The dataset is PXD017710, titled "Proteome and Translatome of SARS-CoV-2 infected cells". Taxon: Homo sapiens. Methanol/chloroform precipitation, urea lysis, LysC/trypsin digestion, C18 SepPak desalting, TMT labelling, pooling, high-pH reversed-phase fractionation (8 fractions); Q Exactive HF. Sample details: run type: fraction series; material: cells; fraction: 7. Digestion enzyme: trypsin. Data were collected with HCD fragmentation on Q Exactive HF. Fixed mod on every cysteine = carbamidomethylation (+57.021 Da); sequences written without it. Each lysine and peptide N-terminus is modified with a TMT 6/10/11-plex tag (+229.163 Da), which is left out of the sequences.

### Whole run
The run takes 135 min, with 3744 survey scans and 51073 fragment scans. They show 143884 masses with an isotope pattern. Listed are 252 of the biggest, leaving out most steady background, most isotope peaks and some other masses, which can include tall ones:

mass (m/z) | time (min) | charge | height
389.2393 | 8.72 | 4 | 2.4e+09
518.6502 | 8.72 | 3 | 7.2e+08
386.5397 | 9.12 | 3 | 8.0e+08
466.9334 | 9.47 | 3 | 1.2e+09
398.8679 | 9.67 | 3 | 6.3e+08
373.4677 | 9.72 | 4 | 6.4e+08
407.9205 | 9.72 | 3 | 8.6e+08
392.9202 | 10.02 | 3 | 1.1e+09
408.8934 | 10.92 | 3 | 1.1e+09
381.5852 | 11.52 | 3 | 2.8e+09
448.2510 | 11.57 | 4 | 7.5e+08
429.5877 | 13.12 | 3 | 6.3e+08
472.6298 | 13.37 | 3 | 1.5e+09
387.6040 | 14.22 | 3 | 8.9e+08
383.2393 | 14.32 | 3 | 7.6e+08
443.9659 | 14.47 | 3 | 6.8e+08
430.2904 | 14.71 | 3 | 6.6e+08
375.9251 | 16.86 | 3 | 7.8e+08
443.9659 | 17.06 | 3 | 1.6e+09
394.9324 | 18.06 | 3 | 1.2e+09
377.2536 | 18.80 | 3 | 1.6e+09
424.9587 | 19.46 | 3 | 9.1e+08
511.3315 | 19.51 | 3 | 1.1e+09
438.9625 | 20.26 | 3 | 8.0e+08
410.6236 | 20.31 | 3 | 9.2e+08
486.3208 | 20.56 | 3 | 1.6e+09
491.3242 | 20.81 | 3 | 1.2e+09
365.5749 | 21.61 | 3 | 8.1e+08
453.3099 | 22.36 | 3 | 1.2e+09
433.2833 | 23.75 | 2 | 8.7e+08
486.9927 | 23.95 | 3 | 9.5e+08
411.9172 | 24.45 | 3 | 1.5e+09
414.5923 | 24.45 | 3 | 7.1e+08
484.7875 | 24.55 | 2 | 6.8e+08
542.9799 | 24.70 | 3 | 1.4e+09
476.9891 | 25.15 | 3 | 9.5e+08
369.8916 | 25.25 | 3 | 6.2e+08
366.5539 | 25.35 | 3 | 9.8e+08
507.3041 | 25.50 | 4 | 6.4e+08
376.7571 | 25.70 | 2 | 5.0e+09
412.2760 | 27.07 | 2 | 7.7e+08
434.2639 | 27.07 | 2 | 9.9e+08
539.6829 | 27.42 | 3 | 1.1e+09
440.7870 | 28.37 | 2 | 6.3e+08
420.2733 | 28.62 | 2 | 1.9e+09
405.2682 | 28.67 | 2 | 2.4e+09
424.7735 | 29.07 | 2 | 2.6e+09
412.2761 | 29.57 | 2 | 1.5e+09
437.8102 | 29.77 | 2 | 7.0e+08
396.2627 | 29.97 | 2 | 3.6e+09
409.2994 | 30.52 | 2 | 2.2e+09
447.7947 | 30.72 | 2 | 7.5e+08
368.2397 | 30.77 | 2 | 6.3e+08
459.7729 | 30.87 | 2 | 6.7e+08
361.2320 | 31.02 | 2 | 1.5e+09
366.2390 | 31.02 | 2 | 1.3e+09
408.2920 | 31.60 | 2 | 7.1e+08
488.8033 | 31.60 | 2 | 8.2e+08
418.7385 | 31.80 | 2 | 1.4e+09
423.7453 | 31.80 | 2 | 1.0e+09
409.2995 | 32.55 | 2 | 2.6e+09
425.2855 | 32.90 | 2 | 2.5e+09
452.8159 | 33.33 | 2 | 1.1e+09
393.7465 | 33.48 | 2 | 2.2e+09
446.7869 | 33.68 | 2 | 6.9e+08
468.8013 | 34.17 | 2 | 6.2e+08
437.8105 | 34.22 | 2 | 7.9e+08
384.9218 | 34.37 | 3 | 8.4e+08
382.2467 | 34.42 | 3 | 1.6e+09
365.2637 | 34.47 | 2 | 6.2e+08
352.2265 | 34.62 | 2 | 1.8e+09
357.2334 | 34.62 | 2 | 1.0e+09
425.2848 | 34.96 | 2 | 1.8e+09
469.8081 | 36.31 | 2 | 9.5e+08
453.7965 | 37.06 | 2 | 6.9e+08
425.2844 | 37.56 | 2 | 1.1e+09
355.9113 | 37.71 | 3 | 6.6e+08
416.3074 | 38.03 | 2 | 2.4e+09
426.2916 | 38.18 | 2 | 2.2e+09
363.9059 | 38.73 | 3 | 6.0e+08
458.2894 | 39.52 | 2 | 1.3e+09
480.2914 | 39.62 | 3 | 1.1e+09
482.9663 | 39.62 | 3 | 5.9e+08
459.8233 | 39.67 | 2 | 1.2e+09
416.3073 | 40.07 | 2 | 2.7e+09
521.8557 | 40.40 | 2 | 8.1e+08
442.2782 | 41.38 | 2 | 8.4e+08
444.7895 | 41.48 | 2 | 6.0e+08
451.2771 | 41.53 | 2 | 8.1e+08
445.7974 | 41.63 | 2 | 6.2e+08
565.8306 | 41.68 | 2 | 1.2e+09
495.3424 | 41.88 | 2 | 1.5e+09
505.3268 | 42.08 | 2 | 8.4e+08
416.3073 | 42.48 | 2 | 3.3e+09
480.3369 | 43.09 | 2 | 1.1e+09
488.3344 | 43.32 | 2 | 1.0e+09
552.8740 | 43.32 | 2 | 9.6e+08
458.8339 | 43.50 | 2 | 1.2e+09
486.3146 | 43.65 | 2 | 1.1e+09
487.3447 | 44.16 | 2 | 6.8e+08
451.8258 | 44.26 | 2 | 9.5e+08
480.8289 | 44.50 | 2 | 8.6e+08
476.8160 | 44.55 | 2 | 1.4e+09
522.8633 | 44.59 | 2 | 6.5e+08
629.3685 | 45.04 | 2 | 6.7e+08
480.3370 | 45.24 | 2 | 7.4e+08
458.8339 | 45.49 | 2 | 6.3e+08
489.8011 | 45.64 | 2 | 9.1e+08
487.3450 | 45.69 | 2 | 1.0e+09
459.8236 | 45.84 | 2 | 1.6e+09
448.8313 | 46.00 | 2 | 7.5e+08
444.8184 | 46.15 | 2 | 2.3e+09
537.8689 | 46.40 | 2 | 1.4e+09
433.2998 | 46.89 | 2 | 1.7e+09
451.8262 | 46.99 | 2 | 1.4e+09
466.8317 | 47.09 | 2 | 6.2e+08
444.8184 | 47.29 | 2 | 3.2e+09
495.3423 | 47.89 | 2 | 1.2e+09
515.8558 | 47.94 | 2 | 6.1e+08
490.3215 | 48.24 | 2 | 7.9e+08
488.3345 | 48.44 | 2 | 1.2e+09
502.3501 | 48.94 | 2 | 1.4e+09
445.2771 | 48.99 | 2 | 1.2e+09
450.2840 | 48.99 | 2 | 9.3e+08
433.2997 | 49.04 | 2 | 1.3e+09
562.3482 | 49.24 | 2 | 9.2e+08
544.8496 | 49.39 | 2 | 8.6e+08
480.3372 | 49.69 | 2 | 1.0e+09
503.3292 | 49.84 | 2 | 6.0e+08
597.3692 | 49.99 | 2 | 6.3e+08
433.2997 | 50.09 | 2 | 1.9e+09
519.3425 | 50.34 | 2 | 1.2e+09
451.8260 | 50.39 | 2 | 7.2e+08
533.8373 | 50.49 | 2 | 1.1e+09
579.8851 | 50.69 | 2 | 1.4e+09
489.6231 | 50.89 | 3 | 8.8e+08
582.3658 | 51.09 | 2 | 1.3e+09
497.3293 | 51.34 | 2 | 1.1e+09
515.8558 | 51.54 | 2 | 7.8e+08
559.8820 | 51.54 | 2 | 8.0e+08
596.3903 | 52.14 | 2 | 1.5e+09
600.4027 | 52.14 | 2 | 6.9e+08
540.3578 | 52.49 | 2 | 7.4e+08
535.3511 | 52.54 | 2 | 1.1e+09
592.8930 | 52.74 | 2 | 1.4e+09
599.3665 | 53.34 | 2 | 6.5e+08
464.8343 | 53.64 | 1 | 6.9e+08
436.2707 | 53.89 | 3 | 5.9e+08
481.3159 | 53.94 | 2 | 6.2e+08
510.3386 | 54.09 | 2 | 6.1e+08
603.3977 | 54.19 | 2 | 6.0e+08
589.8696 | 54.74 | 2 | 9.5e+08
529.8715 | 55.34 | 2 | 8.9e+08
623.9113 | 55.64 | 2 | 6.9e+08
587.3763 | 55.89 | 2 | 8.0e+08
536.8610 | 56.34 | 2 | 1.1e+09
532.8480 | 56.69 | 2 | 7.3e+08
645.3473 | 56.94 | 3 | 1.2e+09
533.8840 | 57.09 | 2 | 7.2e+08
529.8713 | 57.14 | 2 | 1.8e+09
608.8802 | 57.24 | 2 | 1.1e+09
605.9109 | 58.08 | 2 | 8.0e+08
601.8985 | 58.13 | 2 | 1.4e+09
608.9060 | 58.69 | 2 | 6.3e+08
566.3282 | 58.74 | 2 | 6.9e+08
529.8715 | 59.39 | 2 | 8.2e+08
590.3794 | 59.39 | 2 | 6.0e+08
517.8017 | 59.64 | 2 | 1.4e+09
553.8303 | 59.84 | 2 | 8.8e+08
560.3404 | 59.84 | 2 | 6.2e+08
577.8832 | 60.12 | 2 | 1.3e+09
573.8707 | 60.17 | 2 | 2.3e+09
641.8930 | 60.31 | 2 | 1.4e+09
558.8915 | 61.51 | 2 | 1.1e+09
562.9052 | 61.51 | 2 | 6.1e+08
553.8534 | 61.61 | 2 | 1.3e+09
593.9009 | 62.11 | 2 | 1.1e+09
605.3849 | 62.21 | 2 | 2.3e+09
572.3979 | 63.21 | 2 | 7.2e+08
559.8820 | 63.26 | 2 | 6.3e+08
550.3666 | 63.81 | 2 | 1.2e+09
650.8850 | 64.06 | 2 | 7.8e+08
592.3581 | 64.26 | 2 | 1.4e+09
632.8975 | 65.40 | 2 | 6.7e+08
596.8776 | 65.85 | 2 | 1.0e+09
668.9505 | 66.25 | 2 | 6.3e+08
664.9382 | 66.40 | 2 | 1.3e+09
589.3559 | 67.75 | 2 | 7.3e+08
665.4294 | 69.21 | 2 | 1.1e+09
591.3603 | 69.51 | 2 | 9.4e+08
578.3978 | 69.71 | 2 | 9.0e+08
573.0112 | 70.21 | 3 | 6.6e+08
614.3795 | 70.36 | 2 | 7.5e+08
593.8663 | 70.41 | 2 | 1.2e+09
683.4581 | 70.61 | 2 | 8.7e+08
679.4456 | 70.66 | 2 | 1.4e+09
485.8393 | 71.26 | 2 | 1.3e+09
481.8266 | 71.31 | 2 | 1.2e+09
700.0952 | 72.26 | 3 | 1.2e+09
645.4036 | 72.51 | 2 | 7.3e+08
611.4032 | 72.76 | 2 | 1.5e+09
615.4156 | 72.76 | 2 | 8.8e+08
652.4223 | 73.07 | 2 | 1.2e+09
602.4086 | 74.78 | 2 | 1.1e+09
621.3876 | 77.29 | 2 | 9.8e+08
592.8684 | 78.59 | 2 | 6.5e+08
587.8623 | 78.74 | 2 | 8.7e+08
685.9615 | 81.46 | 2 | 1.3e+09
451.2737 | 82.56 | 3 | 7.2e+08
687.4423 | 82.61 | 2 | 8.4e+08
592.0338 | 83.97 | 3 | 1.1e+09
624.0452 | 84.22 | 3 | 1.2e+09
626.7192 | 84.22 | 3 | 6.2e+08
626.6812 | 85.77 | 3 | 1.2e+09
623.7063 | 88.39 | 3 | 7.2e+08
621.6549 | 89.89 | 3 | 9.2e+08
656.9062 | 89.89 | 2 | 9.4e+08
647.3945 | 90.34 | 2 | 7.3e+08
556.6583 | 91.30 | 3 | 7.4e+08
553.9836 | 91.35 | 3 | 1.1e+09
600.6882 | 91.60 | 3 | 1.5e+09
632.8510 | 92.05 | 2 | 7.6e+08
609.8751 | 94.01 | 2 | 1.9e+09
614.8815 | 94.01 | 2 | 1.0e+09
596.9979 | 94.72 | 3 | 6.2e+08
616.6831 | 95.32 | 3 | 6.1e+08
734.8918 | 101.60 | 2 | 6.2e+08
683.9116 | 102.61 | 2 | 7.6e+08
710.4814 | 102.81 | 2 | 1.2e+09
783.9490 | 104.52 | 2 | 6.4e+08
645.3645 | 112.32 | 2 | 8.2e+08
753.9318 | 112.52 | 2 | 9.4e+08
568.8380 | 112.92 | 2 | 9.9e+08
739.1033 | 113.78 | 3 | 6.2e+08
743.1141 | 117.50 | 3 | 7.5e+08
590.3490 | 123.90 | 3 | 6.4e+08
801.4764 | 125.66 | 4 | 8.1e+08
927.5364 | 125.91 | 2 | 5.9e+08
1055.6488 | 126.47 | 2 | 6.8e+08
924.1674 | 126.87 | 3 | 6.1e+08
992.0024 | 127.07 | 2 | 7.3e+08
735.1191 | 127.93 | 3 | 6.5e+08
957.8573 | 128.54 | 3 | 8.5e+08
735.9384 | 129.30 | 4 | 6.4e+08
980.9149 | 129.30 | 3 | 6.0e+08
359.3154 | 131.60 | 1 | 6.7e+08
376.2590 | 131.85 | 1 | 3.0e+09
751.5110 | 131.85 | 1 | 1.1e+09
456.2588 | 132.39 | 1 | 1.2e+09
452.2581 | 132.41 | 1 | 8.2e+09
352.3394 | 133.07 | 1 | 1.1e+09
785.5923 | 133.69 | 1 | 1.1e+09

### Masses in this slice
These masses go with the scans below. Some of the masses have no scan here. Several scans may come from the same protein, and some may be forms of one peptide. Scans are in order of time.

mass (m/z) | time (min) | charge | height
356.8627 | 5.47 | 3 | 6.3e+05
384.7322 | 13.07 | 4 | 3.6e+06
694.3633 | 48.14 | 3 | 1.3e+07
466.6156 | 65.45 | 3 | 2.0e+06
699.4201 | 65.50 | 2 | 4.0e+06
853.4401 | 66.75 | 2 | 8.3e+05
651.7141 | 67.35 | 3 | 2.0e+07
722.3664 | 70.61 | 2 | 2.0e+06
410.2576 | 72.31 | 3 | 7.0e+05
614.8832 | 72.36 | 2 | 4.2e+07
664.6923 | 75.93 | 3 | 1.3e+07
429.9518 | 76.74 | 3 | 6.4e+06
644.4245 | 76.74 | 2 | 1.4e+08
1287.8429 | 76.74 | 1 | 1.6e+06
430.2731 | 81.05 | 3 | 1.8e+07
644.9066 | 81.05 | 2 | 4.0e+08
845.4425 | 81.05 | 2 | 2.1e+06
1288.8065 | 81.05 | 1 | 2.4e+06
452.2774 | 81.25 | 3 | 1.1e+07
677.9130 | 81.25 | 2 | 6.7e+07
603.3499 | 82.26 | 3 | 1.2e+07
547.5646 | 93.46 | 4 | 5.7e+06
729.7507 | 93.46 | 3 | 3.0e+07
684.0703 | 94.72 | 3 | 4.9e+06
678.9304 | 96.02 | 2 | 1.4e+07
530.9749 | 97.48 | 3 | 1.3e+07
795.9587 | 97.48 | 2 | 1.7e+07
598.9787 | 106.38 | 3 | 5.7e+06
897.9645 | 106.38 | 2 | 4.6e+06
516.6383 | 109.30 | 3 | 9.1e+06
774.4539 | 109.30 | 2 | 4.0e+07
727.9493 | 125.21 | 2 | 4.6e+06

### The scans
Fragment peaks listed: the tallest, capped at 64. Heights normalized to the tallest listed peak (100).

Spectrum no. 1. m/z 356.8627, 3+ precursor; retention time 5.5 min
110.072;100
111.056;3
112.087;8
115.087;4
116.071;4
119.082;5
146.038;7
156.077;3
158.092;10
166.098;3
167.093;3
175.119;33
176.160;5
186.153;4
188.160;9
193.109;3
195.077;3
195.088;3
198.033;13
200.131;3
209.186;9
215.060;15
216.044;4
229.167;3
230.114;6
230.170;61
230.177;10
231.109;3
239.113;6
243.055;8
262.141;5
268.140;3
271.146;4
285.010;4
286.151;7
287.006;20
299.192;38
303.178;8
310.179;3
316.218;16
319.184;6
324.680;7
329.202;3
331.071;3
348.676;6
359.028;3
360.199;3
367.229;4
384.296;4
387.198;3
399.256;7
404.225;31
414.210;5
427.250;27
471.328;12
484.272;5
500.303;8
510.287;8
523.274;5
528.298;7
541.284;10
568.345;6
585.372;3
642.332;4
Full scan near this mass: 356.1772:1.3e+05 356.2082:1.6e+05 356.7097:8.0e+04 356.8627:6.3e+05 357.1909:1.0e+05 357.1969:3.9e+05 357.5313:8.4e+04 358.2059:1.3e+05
Top hit: S(-h2o)QTHTQR
Chance of being right: 90%
Source protein: Arginine/serine-rich coiled-coil protein 2 (RSRC2, Q7L4I2)
Peak assignments:
mz,ion
110.072,H immonium
112.087,R-NH3 immonium
158.092,y1-NH3
175.119,y1
230.114,int(QT)
230.170,intact tag
239.113,int(TH)
262.141,y4-H2O++
271.146,y4++
286.151,y2-NH3
299.192,b1
303.178,y2
387.198,y3-NH3
399.256,a2
404.225,y3
427.250,b2
500.303,a3
510.287,b3-H2O
523.274,y4-H2O
528.298,b3
541.284,y4
642.332,y5

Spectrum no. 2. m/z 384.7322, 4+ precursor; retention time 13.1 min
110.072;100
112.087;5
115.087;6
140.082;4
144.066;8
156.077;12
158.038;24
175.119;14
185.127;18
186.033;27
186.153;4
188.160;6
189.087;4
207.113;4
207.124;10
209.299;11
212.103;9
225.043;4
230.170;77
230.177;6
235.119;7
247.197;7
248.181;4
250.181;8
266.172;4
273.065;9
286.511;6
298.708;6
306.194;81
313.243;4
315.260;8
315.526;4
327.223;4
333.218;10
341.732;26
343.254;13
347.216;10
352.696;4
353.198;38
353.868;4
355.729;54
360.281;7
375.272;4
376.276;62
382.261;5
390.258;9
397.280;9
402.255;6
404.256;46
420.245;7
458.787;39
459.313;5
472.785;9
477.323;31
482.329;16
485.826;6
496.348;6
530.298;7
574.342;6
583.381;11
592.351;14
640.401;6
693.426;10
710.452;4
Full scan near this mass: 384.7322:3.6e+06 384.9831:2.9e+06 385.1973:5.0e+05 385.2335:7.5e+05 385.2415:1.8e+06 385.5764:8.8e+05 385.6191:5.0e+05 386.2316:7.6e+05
Top hit: IRPNPHDTK
Chance of being right: 99%
Source protein: DNA excision repair protein ERCC-5 (ERCC5, P28715)
Peak assignments:
mz,ion
110.072,H immonium
112.087,R-NH3 immonium
207.124,int(PH-CO)
212.103,int(PN)
230.170,intact tag
235.119,int(PH)
250.181,b2++
298.708,b3++
315.260,a1
315.526,b6+++
343.254,b1
347.216,b4-NH3++
353.868,b7+++
355.729,b4++
376.276,y1
404.256,b5++
459.313,y2-H2O
472.785,b6++
477.323,y2
482.329,b2-NH3
530.298,b7++
574.342,y3-H2O
592.351,y3
693.426,b4-NH3
710.452,b4

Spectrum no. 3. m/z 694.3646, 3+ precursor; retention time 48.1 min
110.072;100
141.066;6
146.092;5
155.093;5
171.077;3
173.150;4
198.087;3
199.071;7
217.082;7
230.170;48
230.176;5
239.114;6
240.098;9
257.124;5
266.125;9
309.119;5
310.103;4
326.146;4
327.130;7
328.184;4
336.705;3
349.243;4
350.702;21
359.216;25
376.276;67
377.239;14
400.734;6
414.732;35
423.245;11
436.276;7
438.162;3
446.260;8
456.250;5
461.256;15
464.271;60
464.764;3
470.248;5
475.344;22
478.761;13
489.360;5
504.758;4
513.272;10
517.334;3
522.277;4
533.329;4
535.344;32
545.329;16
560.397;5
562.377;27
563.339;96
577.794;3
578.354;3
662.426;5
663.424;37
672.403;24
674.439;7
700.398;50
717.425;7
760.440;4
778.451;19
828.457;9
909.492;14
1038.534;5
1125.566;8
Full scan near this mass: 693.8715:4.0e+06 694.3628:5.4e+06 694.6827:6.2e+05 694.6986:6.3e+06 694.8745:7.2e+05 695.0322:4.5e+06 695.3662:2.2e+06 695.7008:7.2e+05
Top hit: FSVHQQSEMDTSVK
Chance of being right: 99%
Source protein: Integrin alpha-V (ITGAV, P06756)
Peak assignments:
mz,ion
110.072,H immonium
199.071,int(SE-H2O)
217.082,int(SE)
230.170,intact tag
257.124,int(QQ)
266.125,int(HQ)
349.243,a1
350.702,b4++
376.276,y1
377.239,b1
414.732,b5++
436.276,a2
446.260,b2-H2O
464.271,b2
470.248,b6-NH3++
475.344,y2
478.761,b6++
513.272,b7-H2O++
522.277,b7++
535.344,a3
545.329,b3-H2O
562.377,y3
563.339,b3
577.794,b8-H2O++
663.424,y4
672.403,a4
700.398,b4
760.440,y5-H2O
778.451,y5
828.457,b5
909.492,y6
1038.534,y7
1125.566,y8

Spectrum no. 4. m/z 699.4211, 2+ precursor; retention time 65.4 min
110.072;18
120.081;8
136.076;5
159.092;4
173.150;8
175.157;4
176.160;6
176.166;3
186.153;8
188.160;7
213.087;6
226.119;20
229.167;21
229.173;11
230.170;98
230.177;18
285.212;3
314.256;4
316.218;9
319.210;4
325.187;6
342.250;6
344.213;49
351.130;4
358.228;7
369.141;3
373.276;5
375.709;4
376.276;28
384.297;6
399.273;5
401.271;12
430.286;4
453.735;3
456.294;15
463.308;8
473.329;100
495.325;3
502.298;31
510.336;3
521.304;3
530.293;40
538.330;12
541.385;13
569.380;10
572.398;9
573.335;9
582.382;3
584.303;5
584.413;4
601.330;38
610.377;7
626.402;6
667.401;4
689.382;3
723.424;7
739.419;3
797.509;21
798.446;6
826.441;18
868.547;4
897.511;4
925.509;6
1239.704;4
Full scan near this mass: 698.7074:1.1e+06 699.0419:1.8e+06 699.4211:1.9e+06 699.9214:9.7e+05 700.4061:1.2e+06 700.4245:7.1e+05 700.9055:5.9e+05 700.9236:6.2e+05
Top hit: NWAPQVPK
Chance of being right: 99%
Source protein: Up-regulator of cell proliferation (URGCP, Q8TCY9)
Peak assignments:
mz,ion
159.092,W immonium
226.119,int(PQ)
230.170,intact tag
316.218,a1
325.187,int(PQV)
344.213,b1
376.276,y1
473.329,y2
502.298,a2
530.293,b2
572.398,y3
573.335,a3
584.303,b3-NH3
601.330,b3
797.509,y5
798.446,a5
826.441,b5
868.547,y6
897.511,a6
925.509,b6

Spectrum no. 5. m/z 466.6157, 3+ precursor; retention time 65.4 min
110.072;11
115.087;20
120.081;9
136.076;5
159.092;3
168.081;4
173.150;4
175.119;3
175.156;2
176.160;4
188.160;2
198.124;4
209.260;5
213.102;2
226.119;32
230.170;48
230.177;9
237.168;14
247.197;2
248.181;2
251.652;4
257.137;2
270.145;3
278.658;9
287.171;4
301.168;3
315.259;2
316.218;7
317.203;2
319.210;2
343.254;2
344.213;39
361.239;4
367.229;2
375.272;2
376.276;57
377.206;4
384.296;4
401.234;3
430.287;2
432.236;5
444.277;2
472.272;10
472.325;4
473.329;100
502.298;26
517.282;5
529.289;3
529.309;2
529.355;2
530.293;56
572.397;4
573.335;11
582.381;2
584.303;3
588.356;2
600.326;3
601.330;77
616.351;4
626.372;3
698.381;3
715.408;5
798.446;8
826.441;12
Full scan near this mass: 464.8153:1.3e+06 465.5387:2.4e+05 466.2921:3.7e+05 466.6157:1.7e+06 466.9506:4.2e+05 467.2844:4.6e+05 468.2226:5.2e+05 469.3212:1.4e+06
Same neutral mass as scan 4, at another charge and at about the same time. Shared peaks include scan 4's b1, b2, b3, b5, y1, y2 and y3.
Top hit: NWAPQVPK
Chance of being right: 99%
Source protein: Up-regulator of cell proliferation (URGCP, Q8TCY9)
Peak assignments:
mz,ion
159.092,W immonium
198.124,int(PQ-CO)
226.119,int(PQ)
230.170,intact tag
237.168,y2++
316.218,a1
344.213,b1
376.276,y1
473.329,y2
502.298,a2
530.293,b2
572.397,y3
573.335,a3
584.303,b3-NH3
601.330,b3
698.381,b4
798.446,a5
826.441,b5

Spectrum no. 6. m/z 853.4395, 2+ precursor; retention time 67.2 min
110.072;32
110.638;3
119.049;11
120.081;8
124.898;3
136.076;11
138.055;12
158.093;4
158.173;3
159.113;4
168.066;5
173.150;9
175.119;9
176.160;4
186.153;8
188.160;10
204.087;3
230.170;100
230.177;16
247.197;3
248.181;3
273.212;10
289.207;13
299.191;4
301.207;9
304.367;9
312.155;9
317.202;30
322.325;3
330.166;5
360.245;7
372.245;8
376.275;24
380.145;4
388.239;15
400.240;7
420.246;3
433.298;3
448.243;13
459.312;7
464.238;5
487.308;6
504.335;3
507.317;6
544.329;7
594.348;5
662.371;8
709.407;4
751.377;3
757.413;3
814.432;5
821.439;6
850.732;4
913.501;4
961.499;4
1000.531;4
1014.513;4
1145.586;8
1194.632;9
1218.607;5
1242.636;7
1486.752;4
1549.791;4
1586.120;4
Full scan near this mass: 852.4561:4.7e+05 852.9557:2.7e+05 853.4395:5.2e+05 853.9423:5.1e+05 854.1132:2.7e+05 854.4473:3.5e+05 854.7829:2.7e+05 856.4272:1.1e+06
Top hit: SM(ox)PPSFGYSMK
Chance of being right: 99%
Source protein: Integrin alpha-V (ITGAV, P06756)
Peak assignments:
mz,ion
120.081,F immonium
136.076,Y immonium
230.170,intact tag
289.207,a1
317.202,b1
376.275,y1
400.240,b2-CH4SO
464.238,b2
507.317,y2
594.348,y3
757.413,y4
814.432,y5
821.439,p-CH4SO++
961.499,y6
1145.586,y8
1242.636,y9

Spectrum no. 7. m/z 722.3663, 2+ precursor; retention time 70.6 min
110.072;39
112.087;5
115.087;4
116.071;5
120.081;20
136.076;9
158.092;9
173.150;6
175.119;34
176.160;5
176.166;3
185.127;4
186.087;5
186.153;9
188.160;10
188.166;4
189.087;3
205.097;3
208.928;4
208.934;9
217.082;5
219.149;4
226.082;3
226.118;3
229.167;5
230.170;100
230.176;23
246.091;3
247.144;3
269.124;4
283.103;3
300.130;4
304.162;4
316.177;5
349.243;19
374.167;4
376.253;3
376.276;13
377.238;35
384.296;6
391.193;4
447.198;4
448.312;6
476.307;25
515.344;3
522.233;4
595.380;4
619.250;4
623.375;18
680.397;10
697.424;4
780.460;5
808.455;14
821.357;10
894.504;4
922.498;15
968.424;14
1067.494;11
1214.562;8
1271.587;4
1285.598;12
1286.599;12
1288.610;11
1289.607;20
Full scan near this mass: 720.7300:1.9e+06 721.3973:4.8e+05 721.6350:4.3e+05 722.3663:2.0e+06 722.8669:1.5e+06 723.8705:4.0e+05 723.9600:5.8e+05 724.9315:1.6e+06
Top hit: FVFGQNMSER
Chance of being right: 99%
Source protein: Ran-binding protein 3 (RANBP3, Q9H6Z4)
Peak assignments:
mz,ion
112.087,R-NH3 immonium
120.081,F immonium
158.092,y1-NH3
175.119,y1
230.170,intact tag
300.130,int(GQN)
304.162,y2
349.243,a1
374.167,y3-NH3
377.238,b1
391.193,y3
447.198,int(FGQN)
448.312,a2
476.307,b2
522.233,y4
595.380,a3
619.250,y5-NH3
623.375,b3
680.397,b4
780.460,a5
808.455,b5
821.357,y7
894.504,a6
922.498,b6
968.424,y8
1067.494,y9

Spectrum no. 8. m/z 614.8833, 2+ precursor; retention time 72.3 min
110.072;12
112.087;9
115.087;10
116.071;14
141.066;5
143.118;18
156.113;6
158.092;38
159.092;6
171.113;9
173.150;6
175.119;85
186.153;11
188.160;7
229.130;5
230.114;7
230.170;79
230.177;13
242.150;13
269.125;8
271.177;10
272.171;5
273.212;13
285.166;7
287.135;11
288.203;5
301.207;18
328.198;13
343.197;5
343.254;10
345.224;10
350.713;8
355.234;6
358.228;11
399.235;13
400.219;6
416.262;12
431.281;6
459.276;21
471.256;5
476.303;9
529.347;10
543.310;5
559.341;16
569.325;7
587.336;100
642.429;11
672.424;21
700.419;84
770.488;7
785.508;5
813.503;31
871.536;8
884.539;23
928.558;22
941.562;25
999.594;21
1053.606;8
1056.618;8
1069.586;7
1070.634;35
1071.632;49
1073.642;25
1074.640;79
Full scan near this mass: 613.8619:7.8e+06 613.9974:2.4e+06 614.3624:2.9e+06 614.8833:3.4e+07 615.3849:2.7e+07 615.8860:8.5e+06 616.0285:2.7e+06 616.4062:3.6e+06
Top hit: AGTQLLAGLR
Chance of being right: 99%
Source protein: Integrin alpha-V (ITGAV, P06756)
Peak assignments:
mz,ion
112.087,R-NH3 immonium
143.118,int(GL-CO)
158.092,y1-NH3
171.113,int(GL)
175.119,y1
230.114,int(TQ)
230.170,intact tag
242.150,int(QL)
269.125,int(GTQ-H2O)
271.177,y2-NH3
273.212,a1
287.135,int(GTQ)
288.203,y2
301.207,b1
328.198,y3-NH3
343.197,int(TQL)
345.224,y3
355.234,int(QLL)
358.228,b2
399.235,y4-NH3
400.219,int(GTQL)
416.262,y4
431.281,a3
459.276,b3
529.347,y5
559.341,a4
569.325,b4-H2O
587.336,b4
642.429,y6
672.424,a5
700.419,b5
770.488,y7
785.508,a6
813.503,b6
871.536,y8
884.539,b7
928.558,y9
941.562,b8

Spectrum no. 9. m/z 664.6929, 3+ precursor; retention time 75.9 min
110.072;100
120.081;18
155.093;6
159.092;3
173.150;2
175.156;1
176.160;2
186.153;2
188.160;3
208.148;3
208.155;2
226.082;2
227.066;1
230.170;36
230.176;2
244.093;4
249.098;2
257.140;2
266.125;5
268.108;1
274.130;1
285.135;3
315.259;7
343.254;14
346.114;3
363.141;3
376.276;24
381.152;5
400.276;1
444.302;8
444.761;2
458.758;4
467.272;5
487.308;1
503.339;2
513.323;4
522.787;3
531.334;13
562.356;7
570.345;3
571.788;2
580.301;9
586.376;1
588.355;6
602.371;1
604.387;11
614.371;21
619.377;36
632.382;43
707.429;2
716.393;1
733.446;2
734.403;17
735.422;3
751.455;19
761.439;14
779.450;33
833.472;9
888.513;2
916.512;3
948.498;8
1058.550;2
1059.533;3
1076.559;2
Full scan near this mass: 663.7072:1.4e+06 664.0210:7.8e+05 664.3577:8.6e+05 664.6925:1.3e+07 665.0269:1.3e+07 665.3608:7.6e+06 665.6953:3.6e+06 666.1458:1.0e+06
Top hit: ITSTFHQDVDGWK
Chance of being right: 99%
Source protein: Laminin subunit gamma-2 (LAMC2, Q13753)
Peak assignments:
mz,ion
110.072,H immonium
120.081,F immonium
159.092,W immonium
230.170,intact tag
244.093,int(QD)
257.140,int(FH-CO)
266.125,int(HQ)
285.135,int(FH)
315.259,a1
343.254,b1
376.276,y1
381.152,int(HQD)
444.302,b2
458.758,b6++
503.339,a3
513.323,b3-H2O
522.787,b7++
531.334,b3
562.356,y2
571.788,b8-NH3++
580.301,b8++
604.387,a4
614.371,b4-H2O
619.377,y3
632.382,b4
716.393,y4-H2O
734.403,y4
751.455,a5
761.439,b5-H2O
779.450,b5
833.472,y5
888.513,a6
916.512,b6
948.498,y6
1058.550,y7-H2O
1059.533,y7-NH3
1076.559,y7

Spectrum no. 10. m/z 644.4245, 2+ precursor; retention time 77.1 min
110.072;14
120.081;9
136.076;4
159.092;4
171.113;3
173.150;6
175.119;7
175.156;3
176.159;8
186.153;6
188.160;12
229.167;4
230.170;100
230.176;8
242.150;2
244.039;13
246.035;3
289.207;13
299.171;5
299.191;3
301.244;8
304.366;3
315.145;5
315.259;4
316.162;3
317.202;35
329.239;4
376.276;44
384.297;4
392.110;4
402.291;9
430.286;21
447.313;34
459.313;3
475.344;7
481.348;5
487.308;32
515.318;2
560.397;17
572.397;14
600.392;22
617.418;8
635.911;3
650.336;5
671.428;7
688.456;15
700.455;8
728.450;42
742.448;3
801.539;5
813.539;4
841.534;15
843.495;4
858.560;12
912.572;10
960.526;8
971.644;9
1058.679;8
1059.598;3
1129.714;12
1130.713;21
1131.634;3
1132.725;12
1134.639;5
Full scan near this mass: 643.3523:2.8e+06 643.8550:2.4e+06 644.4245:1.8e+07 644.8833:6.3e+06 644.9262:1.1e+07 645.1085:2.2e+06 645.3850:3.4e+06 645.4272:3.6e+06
Top hit: SLGLQLAK
Chance of being right: 99%
Source protein: Laminin subunit gamma-2 (LAMC2, Q13753)
Peak assignments:
mz,ion
171.113,int(LG)
230.170,intact tag
242.150,int(LQ)
289.207,a1
299.171,int(GLQ)
317.202,b1
376.276,y1
402.291,a2
430.286,b2
447.313,y2
459.313,a3
487.308,b3
560.397,y3
572.397,a4
600.392,b4
635.911,p-NH3++
671.428,y4-NH3
688.456,y4
700.455,a5
728.450,b5
801.539,y5
813.539,a6
841.534,b6
858.560,y6
912.572,b7
971.644,y7

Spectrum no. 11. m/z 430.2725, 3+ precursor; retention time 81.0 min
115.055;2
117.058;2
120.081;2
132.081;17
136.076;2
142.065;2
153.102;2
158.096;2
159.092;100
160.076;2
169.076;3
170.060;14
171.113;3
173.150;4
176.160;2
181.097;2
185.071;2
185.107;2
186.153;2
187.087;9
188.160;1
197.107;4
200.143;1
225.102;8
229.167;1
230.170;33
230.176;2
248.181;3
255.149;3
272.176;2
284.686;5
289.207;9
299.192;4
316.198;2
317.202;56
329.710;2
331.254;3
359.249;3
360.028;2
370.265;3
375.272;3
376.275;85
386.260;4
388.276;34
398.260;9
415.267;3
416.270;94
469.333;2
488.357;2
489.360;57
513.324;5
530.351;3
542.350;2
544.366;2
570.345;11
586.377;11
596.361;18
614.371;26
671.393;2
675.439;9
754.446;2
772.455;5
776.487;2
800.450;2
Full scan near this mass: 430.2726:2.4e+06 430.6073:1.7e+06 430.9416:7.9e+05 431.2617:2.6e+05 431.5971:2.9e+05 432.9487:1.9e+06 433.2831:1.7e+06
Top hit: SVPTWLK
Chance of being right: 99%
Source protein: Small ribosomal subunit protein uS15 (RPS13, P62277)
Peak assignments:
mz,ion
159.092,W immonium
230.170,intact tag
289.207,a1
317.202,b1
329.710,y3-NH3++
359.249,y1-NH3
376.275,y1
388.276,a2
398.260,b2-H2O
416.270,b2
489.360,y2
513.324,b3
586.377,a4
596.361,b4-H2O
614.371,b4
675.439,y3
772.455,a5
776.487,y4
800.450,b5

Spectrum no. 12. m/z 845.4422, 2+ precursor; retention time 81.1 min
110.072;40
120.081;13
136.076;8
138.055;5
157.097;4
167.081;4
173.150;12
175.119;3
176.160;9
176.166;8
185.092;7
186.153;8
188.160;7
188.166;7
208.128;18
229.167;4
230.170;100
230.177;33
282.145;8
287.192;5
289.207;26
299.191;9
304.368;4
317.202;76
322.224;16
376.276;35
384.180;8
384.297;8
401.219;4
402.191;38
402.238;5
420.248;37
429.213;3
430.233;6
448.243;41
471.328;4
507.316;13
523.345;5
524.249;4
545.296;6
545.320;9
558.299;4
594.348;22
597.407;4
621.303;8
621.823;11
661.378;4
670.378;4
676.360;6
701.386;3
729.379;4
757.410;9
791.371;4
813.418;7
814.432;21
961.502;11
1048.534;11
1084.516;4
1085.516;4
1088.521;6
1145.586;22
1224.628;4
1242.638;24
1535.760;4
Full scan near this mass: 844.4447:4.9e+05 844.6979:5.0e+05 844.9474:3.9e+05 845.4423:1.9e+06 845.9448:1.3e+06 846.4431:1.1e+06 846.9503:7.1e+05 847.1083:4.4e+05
Against scan 6, the neutral mass is about 15.99 Da lighter. Shared peaks include scan 6's y1, y2, y3, y4, y5, y6, y8 and y9. Moved by the same mass: that scan's b2 to 448.243.
Top hit: SMPPSFGYSMK
Chance of being right: 99%
Source protein: Integrin alpha-V (ITGAV, P06756)
Peak assignments:
mz,ion
120.081,F immonium
136.076,Y immonium
157.097,int(PS-CO)
167.081,int(PS-H2O)
185.092,int(PS)
230.170,intact tag
282.145,int(PPS)
289.207,a1
317.202,b1
376.276,y1
420.248,a2
429.213,int(PPSF)
430.233,b2-H2O
448.243,b2
507.316,y2
545.296,b3
594.348,y3
621.823,y9++
701.386,a5
729.379,b5
757.410,y4
814.432,y5
961.502,y6
1048.534,y7
1145.586,y8
1224.628,y9-H2O
1242.638,y9

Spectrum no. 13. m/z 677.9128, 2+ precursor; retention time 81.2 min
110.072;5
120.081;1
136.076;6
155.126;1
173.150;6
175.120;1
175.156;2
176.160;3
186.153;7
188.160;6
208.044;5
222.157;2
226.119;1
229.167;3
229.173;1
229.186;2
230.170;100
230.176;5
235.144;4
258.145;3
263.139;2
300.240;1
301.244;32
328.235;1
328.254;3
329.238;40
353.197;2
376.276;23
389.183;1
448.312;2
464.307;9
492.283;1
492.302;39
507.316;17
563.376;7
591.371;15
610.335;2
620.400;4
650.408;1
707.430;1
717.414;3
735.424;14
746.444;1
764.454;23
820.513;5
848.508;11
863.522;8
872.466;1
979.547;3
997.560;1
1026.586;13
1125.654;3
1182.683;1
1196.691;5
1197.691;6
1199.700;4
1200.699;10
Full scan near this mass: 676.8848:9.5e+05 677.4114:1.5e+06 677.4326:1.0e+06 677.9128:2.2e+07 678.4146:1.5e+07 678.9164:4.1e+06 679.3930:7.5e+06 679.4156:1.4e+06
Top hit: VYVSGLMK
Chance of being right: 99%
Source protein: Adipocyte plasma membrane-associated protein (APMAP, Q9HDC9)
Peak assignments:
mz,ion
136.076,Y immonium
230.170,intact tag
235.144,int(YV-CO)
258.145,int(SGL)
263.139,int(YV)
301.244,a1
329.238,b1
376.276,y1
389.183,int(SGLM)
464.307,a2
492.302,b2
507.316,y2
563.376,a3
591.371,b3
620.400,y3
707.430,a5
717.414,b5-H2O
735.424,b5
746.444,y5-H2O
764.454,y5
820.513,a6
848.508,b6
863.522,y6
979.547,b7
1026.586,y7

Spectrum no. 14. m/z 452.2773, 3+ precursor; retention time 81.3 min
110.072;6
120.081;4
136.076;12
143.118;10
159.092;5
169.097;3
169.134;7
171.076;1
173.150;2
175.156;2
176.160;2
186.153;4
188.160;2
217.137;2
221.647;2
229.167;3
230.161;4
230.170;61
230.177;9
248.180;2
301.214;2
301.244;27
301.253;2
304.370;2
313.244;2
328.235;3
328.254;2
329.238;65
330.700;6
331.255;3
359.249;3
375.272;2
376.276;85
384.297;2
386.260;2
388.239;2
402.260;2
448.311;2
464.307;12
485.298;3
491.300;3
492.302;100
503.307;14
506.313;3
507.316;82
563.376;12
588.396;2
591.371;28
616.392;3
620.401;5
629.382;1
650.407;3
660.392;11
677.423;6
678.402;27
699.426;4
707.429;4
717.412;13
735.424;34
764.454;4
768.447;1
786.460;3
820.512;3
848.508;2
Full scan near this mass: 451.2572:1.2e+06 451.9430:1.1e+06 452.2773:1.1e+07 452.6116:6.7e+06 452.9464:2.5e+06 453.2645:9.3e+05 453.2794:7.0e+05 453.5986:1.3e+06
Same neutral mass as scan 13, at another charge and at about the same time. Recurring here: scan 13's b2, b3, b5, b6, y1, y2, y3 and y5.
Top hit: VYVSGLMK
Chance of being right: 99%
Source protein: Adipocyte plasma membrane-associated protein (APMAP, Q9HDC9)
Peak assignments:
mz,ion
136.076,Y immonium
230.170,intact tag
301.244,a1
329.238,b1
330.700,y4-NH3++
359.249,y1-NH3
376.276,y1
464.307,a2
492.302,b2
507.316,y2
563.376,a3
591.371,b3
620.401,y3
650.407,a4
660.392,b4-H2O
677.423,y4
678.402,b4
707.429,a5
717.412,b5-H2O
735.424,b5
764.454,y5
820.512,a6
848.508,b6

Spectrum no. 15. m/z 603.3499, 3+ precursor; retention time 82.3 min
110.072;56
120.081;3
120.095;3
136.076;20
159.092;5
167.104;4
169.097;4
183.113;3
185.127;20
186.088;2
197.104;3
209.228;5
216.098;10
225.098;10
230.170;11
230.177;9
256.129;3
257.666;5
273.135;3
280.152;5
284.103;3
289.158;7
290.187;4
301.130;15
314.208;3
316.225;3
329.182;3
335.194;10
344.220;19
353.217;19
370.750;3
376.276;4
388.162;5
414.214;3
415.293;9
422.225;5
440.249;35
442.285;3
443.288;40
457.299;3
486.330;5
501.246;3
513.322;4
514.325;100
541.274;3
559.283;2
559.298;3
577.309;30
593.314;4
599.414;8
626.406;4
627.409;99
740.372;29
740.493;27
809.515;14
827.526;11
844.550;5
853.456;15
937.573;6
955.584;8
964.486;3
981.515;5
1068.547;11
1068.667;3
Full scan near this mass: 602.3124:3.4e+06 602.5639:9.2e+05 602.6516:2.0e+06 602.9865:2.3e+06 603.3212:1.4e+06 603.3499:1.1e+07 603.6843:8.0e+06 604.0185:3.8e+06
Top hit: LNGILADEM(ox)GLGK selected as M+3
Chance of being right: 85%
Alternative assignments: INGILADEM(ox)GLGK selected as M+3, probability 10%
Source protein: SWI/SNF-related matrix-associated actin-dependent regulator of chromatin subfamily A member 5 (SMARCA5, O60264) (or a close relative)
Peak assignments, taking the likeliest candidate:
mz,ion
230.170,intact tag
376.276,y1
415.293,y2-H2O
440.249,y6++
457.299,b2
486.330,a3
514.325,b3
599.414,a4
627.409,b4
740.493,b5

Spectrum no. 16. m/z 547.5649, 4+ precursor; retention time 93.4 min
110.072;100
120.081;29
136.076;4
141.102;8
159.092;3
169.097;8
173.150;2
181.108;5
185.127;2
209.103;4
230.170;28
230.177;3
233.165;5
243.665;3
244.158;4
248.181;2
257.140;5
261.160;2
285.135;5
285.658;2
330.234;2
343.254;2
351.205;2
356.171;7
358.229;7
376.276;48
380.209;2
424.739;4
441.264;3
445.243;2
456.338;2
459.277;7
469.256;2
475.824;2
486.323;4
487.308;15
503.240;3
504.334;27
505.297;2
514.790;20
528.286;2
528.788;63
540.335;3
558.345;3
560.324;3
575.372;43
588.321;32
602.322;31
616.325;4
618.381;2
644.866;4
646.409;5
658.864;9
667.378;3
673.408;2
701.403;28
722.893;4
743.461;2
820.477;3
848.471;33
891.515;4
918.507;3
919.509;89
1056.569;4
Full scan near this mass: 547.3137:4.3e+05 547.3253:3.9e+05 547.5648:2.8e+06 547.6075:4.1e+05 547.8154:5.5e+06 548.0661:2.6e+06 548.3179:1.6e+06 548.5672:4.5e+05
Top hit: QTELFAHFIQPAAQK
Chance of being right: 99%
Source protein: SWI/SNF-related matrix-associated actin-dependent regulator of chromatin subfamily A member 5 (SMARCA5, O60264)
Peak assignments:
mz,ion
110.072,H immonium
120.081,F immonium
141.102,int(PA-CO)
169.097,int(PA)
181.108,int(AH-CO)
209.103,int(AH)
230.170,intact tag
233.165,int(LF-CO)
244.158,y2-NH3++
257.140,int(HF-CO)
261.160,int(LF)
285.135,int(HF)
330.234,a1
356.171,int(FAH)
358.229,b1
376.276,y1
441.264,b2-H2O
459.277,b2
469.256,int(LFAH)
486.323,y2-H2O
487.308,y2-NH3
503.240,int(FAHF)
504.334,y2
528.788,b7++
558.345,y3-NH3
560.324,a3
575.372,y3
588.321,b3
602.322,b8++
646.409,y4
658.864,b9++
673.408,a4
701.403,b4
722.893,b10++
743.461,y5
820.477,a5
848.471,b5
891.515,a6
919.509,b6
1056.569,b7

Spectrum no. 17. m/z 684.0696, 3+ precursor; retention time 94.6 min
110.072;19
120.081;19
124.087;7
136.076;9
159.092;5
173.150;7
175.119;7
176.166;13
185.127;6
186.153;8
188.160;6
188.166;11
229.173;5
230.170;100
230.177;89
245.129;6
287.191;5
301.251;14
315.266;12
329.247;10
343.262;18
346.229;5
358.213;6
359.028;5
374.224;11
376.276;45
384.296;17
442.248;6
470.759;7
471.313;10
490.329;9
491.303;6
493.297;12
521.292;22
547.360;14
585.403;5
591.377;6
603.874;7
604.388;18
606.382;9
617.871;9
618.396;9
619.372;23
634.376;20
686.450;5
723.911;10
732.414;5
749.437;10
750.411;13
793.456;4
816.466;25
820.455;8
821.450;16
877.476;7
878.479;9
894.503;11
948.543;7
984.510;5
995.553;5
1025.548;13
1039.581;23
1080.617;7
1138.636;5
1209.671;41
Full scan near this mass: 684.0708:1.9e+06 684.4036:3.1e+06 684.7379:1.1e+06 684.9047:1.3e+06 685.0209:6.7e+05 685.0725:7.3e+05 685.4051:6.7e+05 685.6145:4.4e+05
Top hit: GSFLWGKPDLDK
Chance of being right: 99%
Source protein: DNA excision repair protein ERCC-5 (ERCC5, P28715)
Peak assignments:
mz,ion
120.081,F immonium
159.092,W immonium
230.170,intact tag
287.191,b1
346.229,a2
374.224,b2
376.276,y1
491.303,y2
493.297,a3
521.292,b3
604.388,y3
606.382,a4
617.871,b7++
634.376,b4
723.911,b9++
816.466,y5
820.455,b5
877.476,b6

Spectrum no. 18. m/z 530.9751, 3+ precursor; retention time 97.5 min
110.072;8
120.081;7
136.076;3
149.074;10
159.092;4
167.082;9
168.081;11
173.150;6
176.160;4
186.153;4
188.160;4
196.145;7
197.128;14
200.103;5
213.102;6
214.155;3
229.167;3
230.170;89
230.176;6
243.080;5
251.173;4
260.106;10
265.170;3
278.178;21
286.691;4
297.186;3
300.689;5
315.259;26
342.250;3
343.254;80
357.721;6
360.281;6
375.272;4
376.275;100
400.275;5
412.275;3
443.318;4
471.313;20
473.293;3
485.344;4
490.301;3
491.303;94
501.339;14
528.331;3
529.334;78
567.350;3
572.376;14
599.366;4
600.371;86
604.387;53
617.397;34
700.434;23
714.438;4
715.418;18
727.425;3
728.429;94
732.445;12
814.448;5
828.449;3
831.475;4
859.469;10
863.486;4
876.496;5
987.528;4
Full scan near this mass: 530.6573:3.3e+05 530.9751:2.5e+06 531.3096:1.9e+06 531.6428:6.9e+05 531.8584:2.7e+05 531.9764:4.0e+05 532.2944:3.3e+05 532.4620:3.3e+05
Top hit: LWAQMQIDK
Chance of being right: 99%
Source protein: Ran-binding protein 3 (RANBP3, Q9H6Z4)
Peak assignments:
mz,ion
159.092,W immonium
200.103,int(AQ)
230.170,intact tag
260.106,int(QM)
315.259,a1
343.254,b1
357.721,y4-H2O++
376.275,y1
473.293,y2-H2O
491.303,y2
501.339,a2
529.334,b2
572.376,a3
600.371,b3
604.387,y3
700.434,a4
714.438,y4-H2O
715.418,y4-NH3
728.429,b4
732.445,y4
831.475,a5
859.469,b5
863.486,y5
987.528,b6

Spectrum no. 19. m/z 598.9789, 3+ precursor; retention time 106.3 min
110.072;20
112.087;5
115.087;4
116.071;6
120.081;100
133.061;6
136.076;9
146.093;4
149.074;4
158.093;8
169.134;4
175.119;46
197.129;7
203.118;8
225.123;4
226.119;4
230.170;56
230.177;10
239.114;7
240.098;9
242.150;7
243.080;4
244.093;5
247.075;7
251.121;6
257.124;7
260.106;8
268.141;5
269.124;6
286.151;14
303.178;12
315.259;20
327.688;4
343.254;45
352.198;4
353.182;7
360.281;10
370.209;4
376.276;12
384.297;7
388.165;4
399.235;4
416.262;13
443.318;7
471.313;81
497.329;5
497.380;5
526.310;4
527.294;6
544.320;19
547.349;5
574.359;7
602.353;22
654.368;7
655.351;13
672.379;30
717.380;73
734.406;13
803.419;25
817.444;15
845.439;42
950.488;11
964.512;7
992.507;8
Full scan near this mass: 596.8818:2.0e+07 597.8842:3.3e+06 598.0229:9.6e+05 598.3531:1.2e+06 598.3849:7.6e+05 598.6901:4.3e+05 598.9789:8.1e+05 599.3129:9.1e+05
Top hit: IQMDQFMQQLQR
Chance of being right: 99%
Source protein: Laminin subunit gamma-2 (LAMC2, Q13753)
Peak assignments:
mz,ion
112.087,R-NH3 immonium
120.081,F immonium
158.093,y1-NH3
175.119,y1
230.170,intact tag
242.150,int(QL)
244.093,int(DQ)
247.075,int(MD)
257.124,int(QQ)
260.106,int(QM)
286.151,y2-NH3
303.178,y2
315.259,a1
343.254,b1
370.209,int(QQL)
388.165,int(MQQ)
399.235,y3-NH3
416.262,y3
443.318,a2
471.313,b2
526.310,y4-H2O
527.294,y4-NH3
544.320,y4
574.359,a3
602.353,b3
655.351,y5-NH3
672.379,y5
717.380,b4
803.419,y6
817.444,a5
845.439,b5
950.488,y7
964.512,a6
992.507,b6

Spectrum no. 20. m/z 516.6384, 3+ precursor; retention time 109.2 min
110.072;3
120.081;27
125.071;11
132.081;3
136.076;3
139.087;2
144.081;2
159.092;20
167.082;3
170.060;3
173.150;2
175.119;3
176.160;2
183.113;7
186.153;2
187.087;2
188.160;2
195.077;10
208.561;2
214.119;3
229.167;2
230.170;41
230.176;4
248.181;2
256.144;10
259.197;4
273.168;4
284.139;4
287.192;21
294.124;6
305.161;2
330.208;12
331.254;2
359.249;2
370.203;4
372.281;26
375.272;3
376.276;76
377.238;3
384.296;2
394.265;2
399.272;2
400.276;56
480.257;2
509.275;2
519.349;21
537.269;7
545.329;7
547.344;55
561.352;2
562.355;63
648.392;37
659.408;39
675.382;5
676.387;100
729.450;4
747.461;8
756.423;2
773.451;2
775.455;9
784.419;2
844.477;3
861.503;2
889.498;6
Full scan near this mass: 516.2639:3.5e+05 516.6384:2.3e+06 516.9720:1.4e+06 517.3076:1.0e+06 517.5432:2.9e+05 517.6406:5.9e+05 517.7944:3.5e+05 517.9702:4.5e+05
Top hit: GLFEVNPWK
Chance of being right: 99%
Source protein: Adipocyte plasma membrane-associated protein (APMAP, Q9HDC9)
Peak assignments:
mz,ion
120.081,F immonium
159.092,W immonium
214.119,int(VN)
230.170,intact tag
256.144,int(PW-CO)
259.197,a1
273.168,y2-NH3++
284.139,int(PW)
287.192,b1
330.208,y3++
359.249,y1-NH3
372.281,a2
376.276,y1
400.276,b2
519.349,a3
545.329,y2-NH3
547.344,b3
562.355,y2
648.392,a4
659.408,y3
676.387,b4
747.461,a5
756.423,y4-NH3
773.451,y4
775.455,b5
861.503,a6
889.498,b6

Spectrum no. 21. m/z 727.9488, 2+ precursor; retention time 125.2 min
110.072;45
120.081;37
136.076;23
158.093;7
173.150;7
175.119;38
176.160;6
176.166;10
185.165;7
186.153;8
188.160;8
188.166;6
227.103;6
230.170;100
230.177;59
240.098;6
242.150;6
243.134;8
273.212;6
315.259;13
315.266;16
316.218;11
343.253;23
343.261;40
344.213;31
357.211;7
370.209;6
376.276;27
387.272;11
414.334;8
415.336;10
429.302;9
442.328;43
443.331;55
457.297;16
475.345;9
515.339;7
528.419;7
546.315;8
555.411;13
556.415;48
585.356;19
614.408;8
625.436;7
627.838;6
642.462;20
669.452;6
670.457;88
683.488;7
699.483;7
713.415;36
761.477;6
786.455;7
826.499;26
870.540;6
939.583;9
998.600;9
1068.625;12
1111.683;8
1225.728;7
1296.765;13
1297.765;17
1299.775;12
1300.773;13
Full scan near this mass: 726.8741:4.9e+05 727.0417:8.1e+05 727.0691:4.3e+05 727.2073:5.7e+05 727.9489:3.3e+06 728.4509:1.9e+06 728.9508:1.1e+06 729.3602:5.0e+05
Top hit: NIQQLIELVR
Chance of being right: 99%
Source protein: Up-regulator of cell proliferation (URGCP, Q8TCY9)
Peak assignments:
mz,ion
158.093,y1-NH3
175.119,y1
230.170,intact tag
316.218,a1
344.213,b1
370.209,int(IQQ)
387.272,y3
429.302,a2
457.297,b2
585.356,b3
713.415,b4
826.499,b5
870.540,y7
939.583,b6
998.600,y8
1068.625,b7
1111.683,y9

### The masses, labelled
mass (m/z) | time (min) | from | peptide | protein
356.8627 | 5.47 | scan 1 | S(-h2o)QTHTQR | RSRC2
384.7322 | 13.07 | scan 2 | IRPNPHDTK | ERCC5
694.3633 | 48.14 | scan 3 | FSVHQQSEMDTSVK | ITGAV
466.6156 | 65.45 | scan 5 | NWAPQVPK | URGCP
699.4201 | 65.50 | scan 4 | NWAPQVPK | URGCP
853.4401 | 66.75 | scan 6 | SM(ox)PPSFGYSMK | ITGAV
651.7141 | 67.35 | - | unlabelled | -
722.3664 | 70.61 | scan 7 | FVFGQNMSER | RANBP3
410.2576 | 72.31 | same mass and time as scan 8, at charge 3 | AGTQLLAGLR | ITGAV
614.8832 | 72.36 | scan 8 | AGTQLLAGLR | ITGAV
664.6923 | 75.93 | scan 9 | ITSTFHQDVDGWK | LAMC2
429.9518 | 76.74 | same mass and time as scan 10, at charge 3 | SLGLQLAK | LAMC2
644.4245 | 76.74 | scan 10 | SLGLQLAK | LAMC2
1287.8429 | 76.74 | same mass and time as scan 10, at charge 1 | SLGLQLAK | LAMC2
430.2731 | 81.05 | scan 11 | SVPTWLK | RPS13
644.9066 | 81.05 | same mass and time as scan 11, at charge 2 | SVPTWLK | RPS13
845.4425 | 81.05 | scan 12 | SMPPSFGYSMK | ITGAV
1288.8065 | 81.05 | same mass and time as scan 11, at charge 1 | SVPTWLK | RPS13
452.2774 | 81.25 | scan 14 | VYVSGLMK | APMAP
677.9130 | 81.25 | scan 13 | VYVSGLMK | APMAP
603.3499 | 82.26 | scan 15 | LNGILADEM(ox)GLGK selected as M+3 | SMARCA5 (or a close relative)
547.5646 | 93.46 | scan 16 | QTELFAHFIQPAAQK | SMARCA5
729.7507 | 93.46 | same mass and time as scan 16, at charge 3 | QTELFAHFIQPAAQK | SMARCA5
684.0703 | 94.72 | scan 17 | GSFLWGKPDLDK | ERCC5
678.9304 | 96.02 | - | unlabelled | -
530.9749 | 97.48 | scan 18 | LWAQMQIDK | RANBP3
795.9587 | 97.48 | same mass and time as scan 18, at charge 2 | LWAQMQIDK | RANBP3
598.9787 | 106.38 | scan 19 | IQMDQFMQQLQR | LAMC2
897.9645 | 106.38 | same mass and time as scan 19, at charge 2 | IQMDQFMQQLQR | LAMC2
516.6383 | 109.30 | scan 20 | GLFEVNPWK | APMAP
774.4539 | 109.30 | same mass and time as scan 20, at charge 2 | GLFEVNPWK | APMAP
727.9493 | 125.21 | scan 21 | NIQQLIELVR | URGCP

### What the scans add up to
- Scans 2 and 17: 2 peptides of DNA excision repair protein ERCC-5 (ERCC5, P28715). These scans cover residues 905-913 and 946-957 of its 1186 residues.
- Scans 3, 6, 8 and 12: 3 peptides of Integrin alpha-V (ITGAV, P06756). These scans cover residues 429-439 and 719-742 of its 1048 residues.
- Scans 4, 5 and 21: 2 peptides of Up-regulator of cell proliferation (URGCP, Q8TCY9). These scans cover residues 105-112 and 920-929 of its 931 residues.
- Scans 7 and 18: 2 peptides of Ran-binding protein 3 (RANBP3, Q9H6Z4). These scans cover residues 321-330 and 459-467 of its 567 residues.
- Scans 9, 10 and 19: 3 peptides of Laminin subunit gamma-2 (LAMC2, Q13753). These scans cover residues 207-219, 618-629 and 676-683 of its 1193 residues.
- Scans 13, 14 and 20: 2 peptides of Adipocyte plasma membrane-associated protein (APMAP, Q9HDC9). These scans cover residues 171-179 and 284-291 of its 416 residues.
- Scans 15 and 16: 2 peptides of SWI/SNF-related matrix-associated actin-dependent regulator of chromatin subfamily A member 5 (SMARCA5, O60264). These scans cover residues 98-112 and 199-211 of its 1052 residues. 1 of the peptides could also come from a close relative.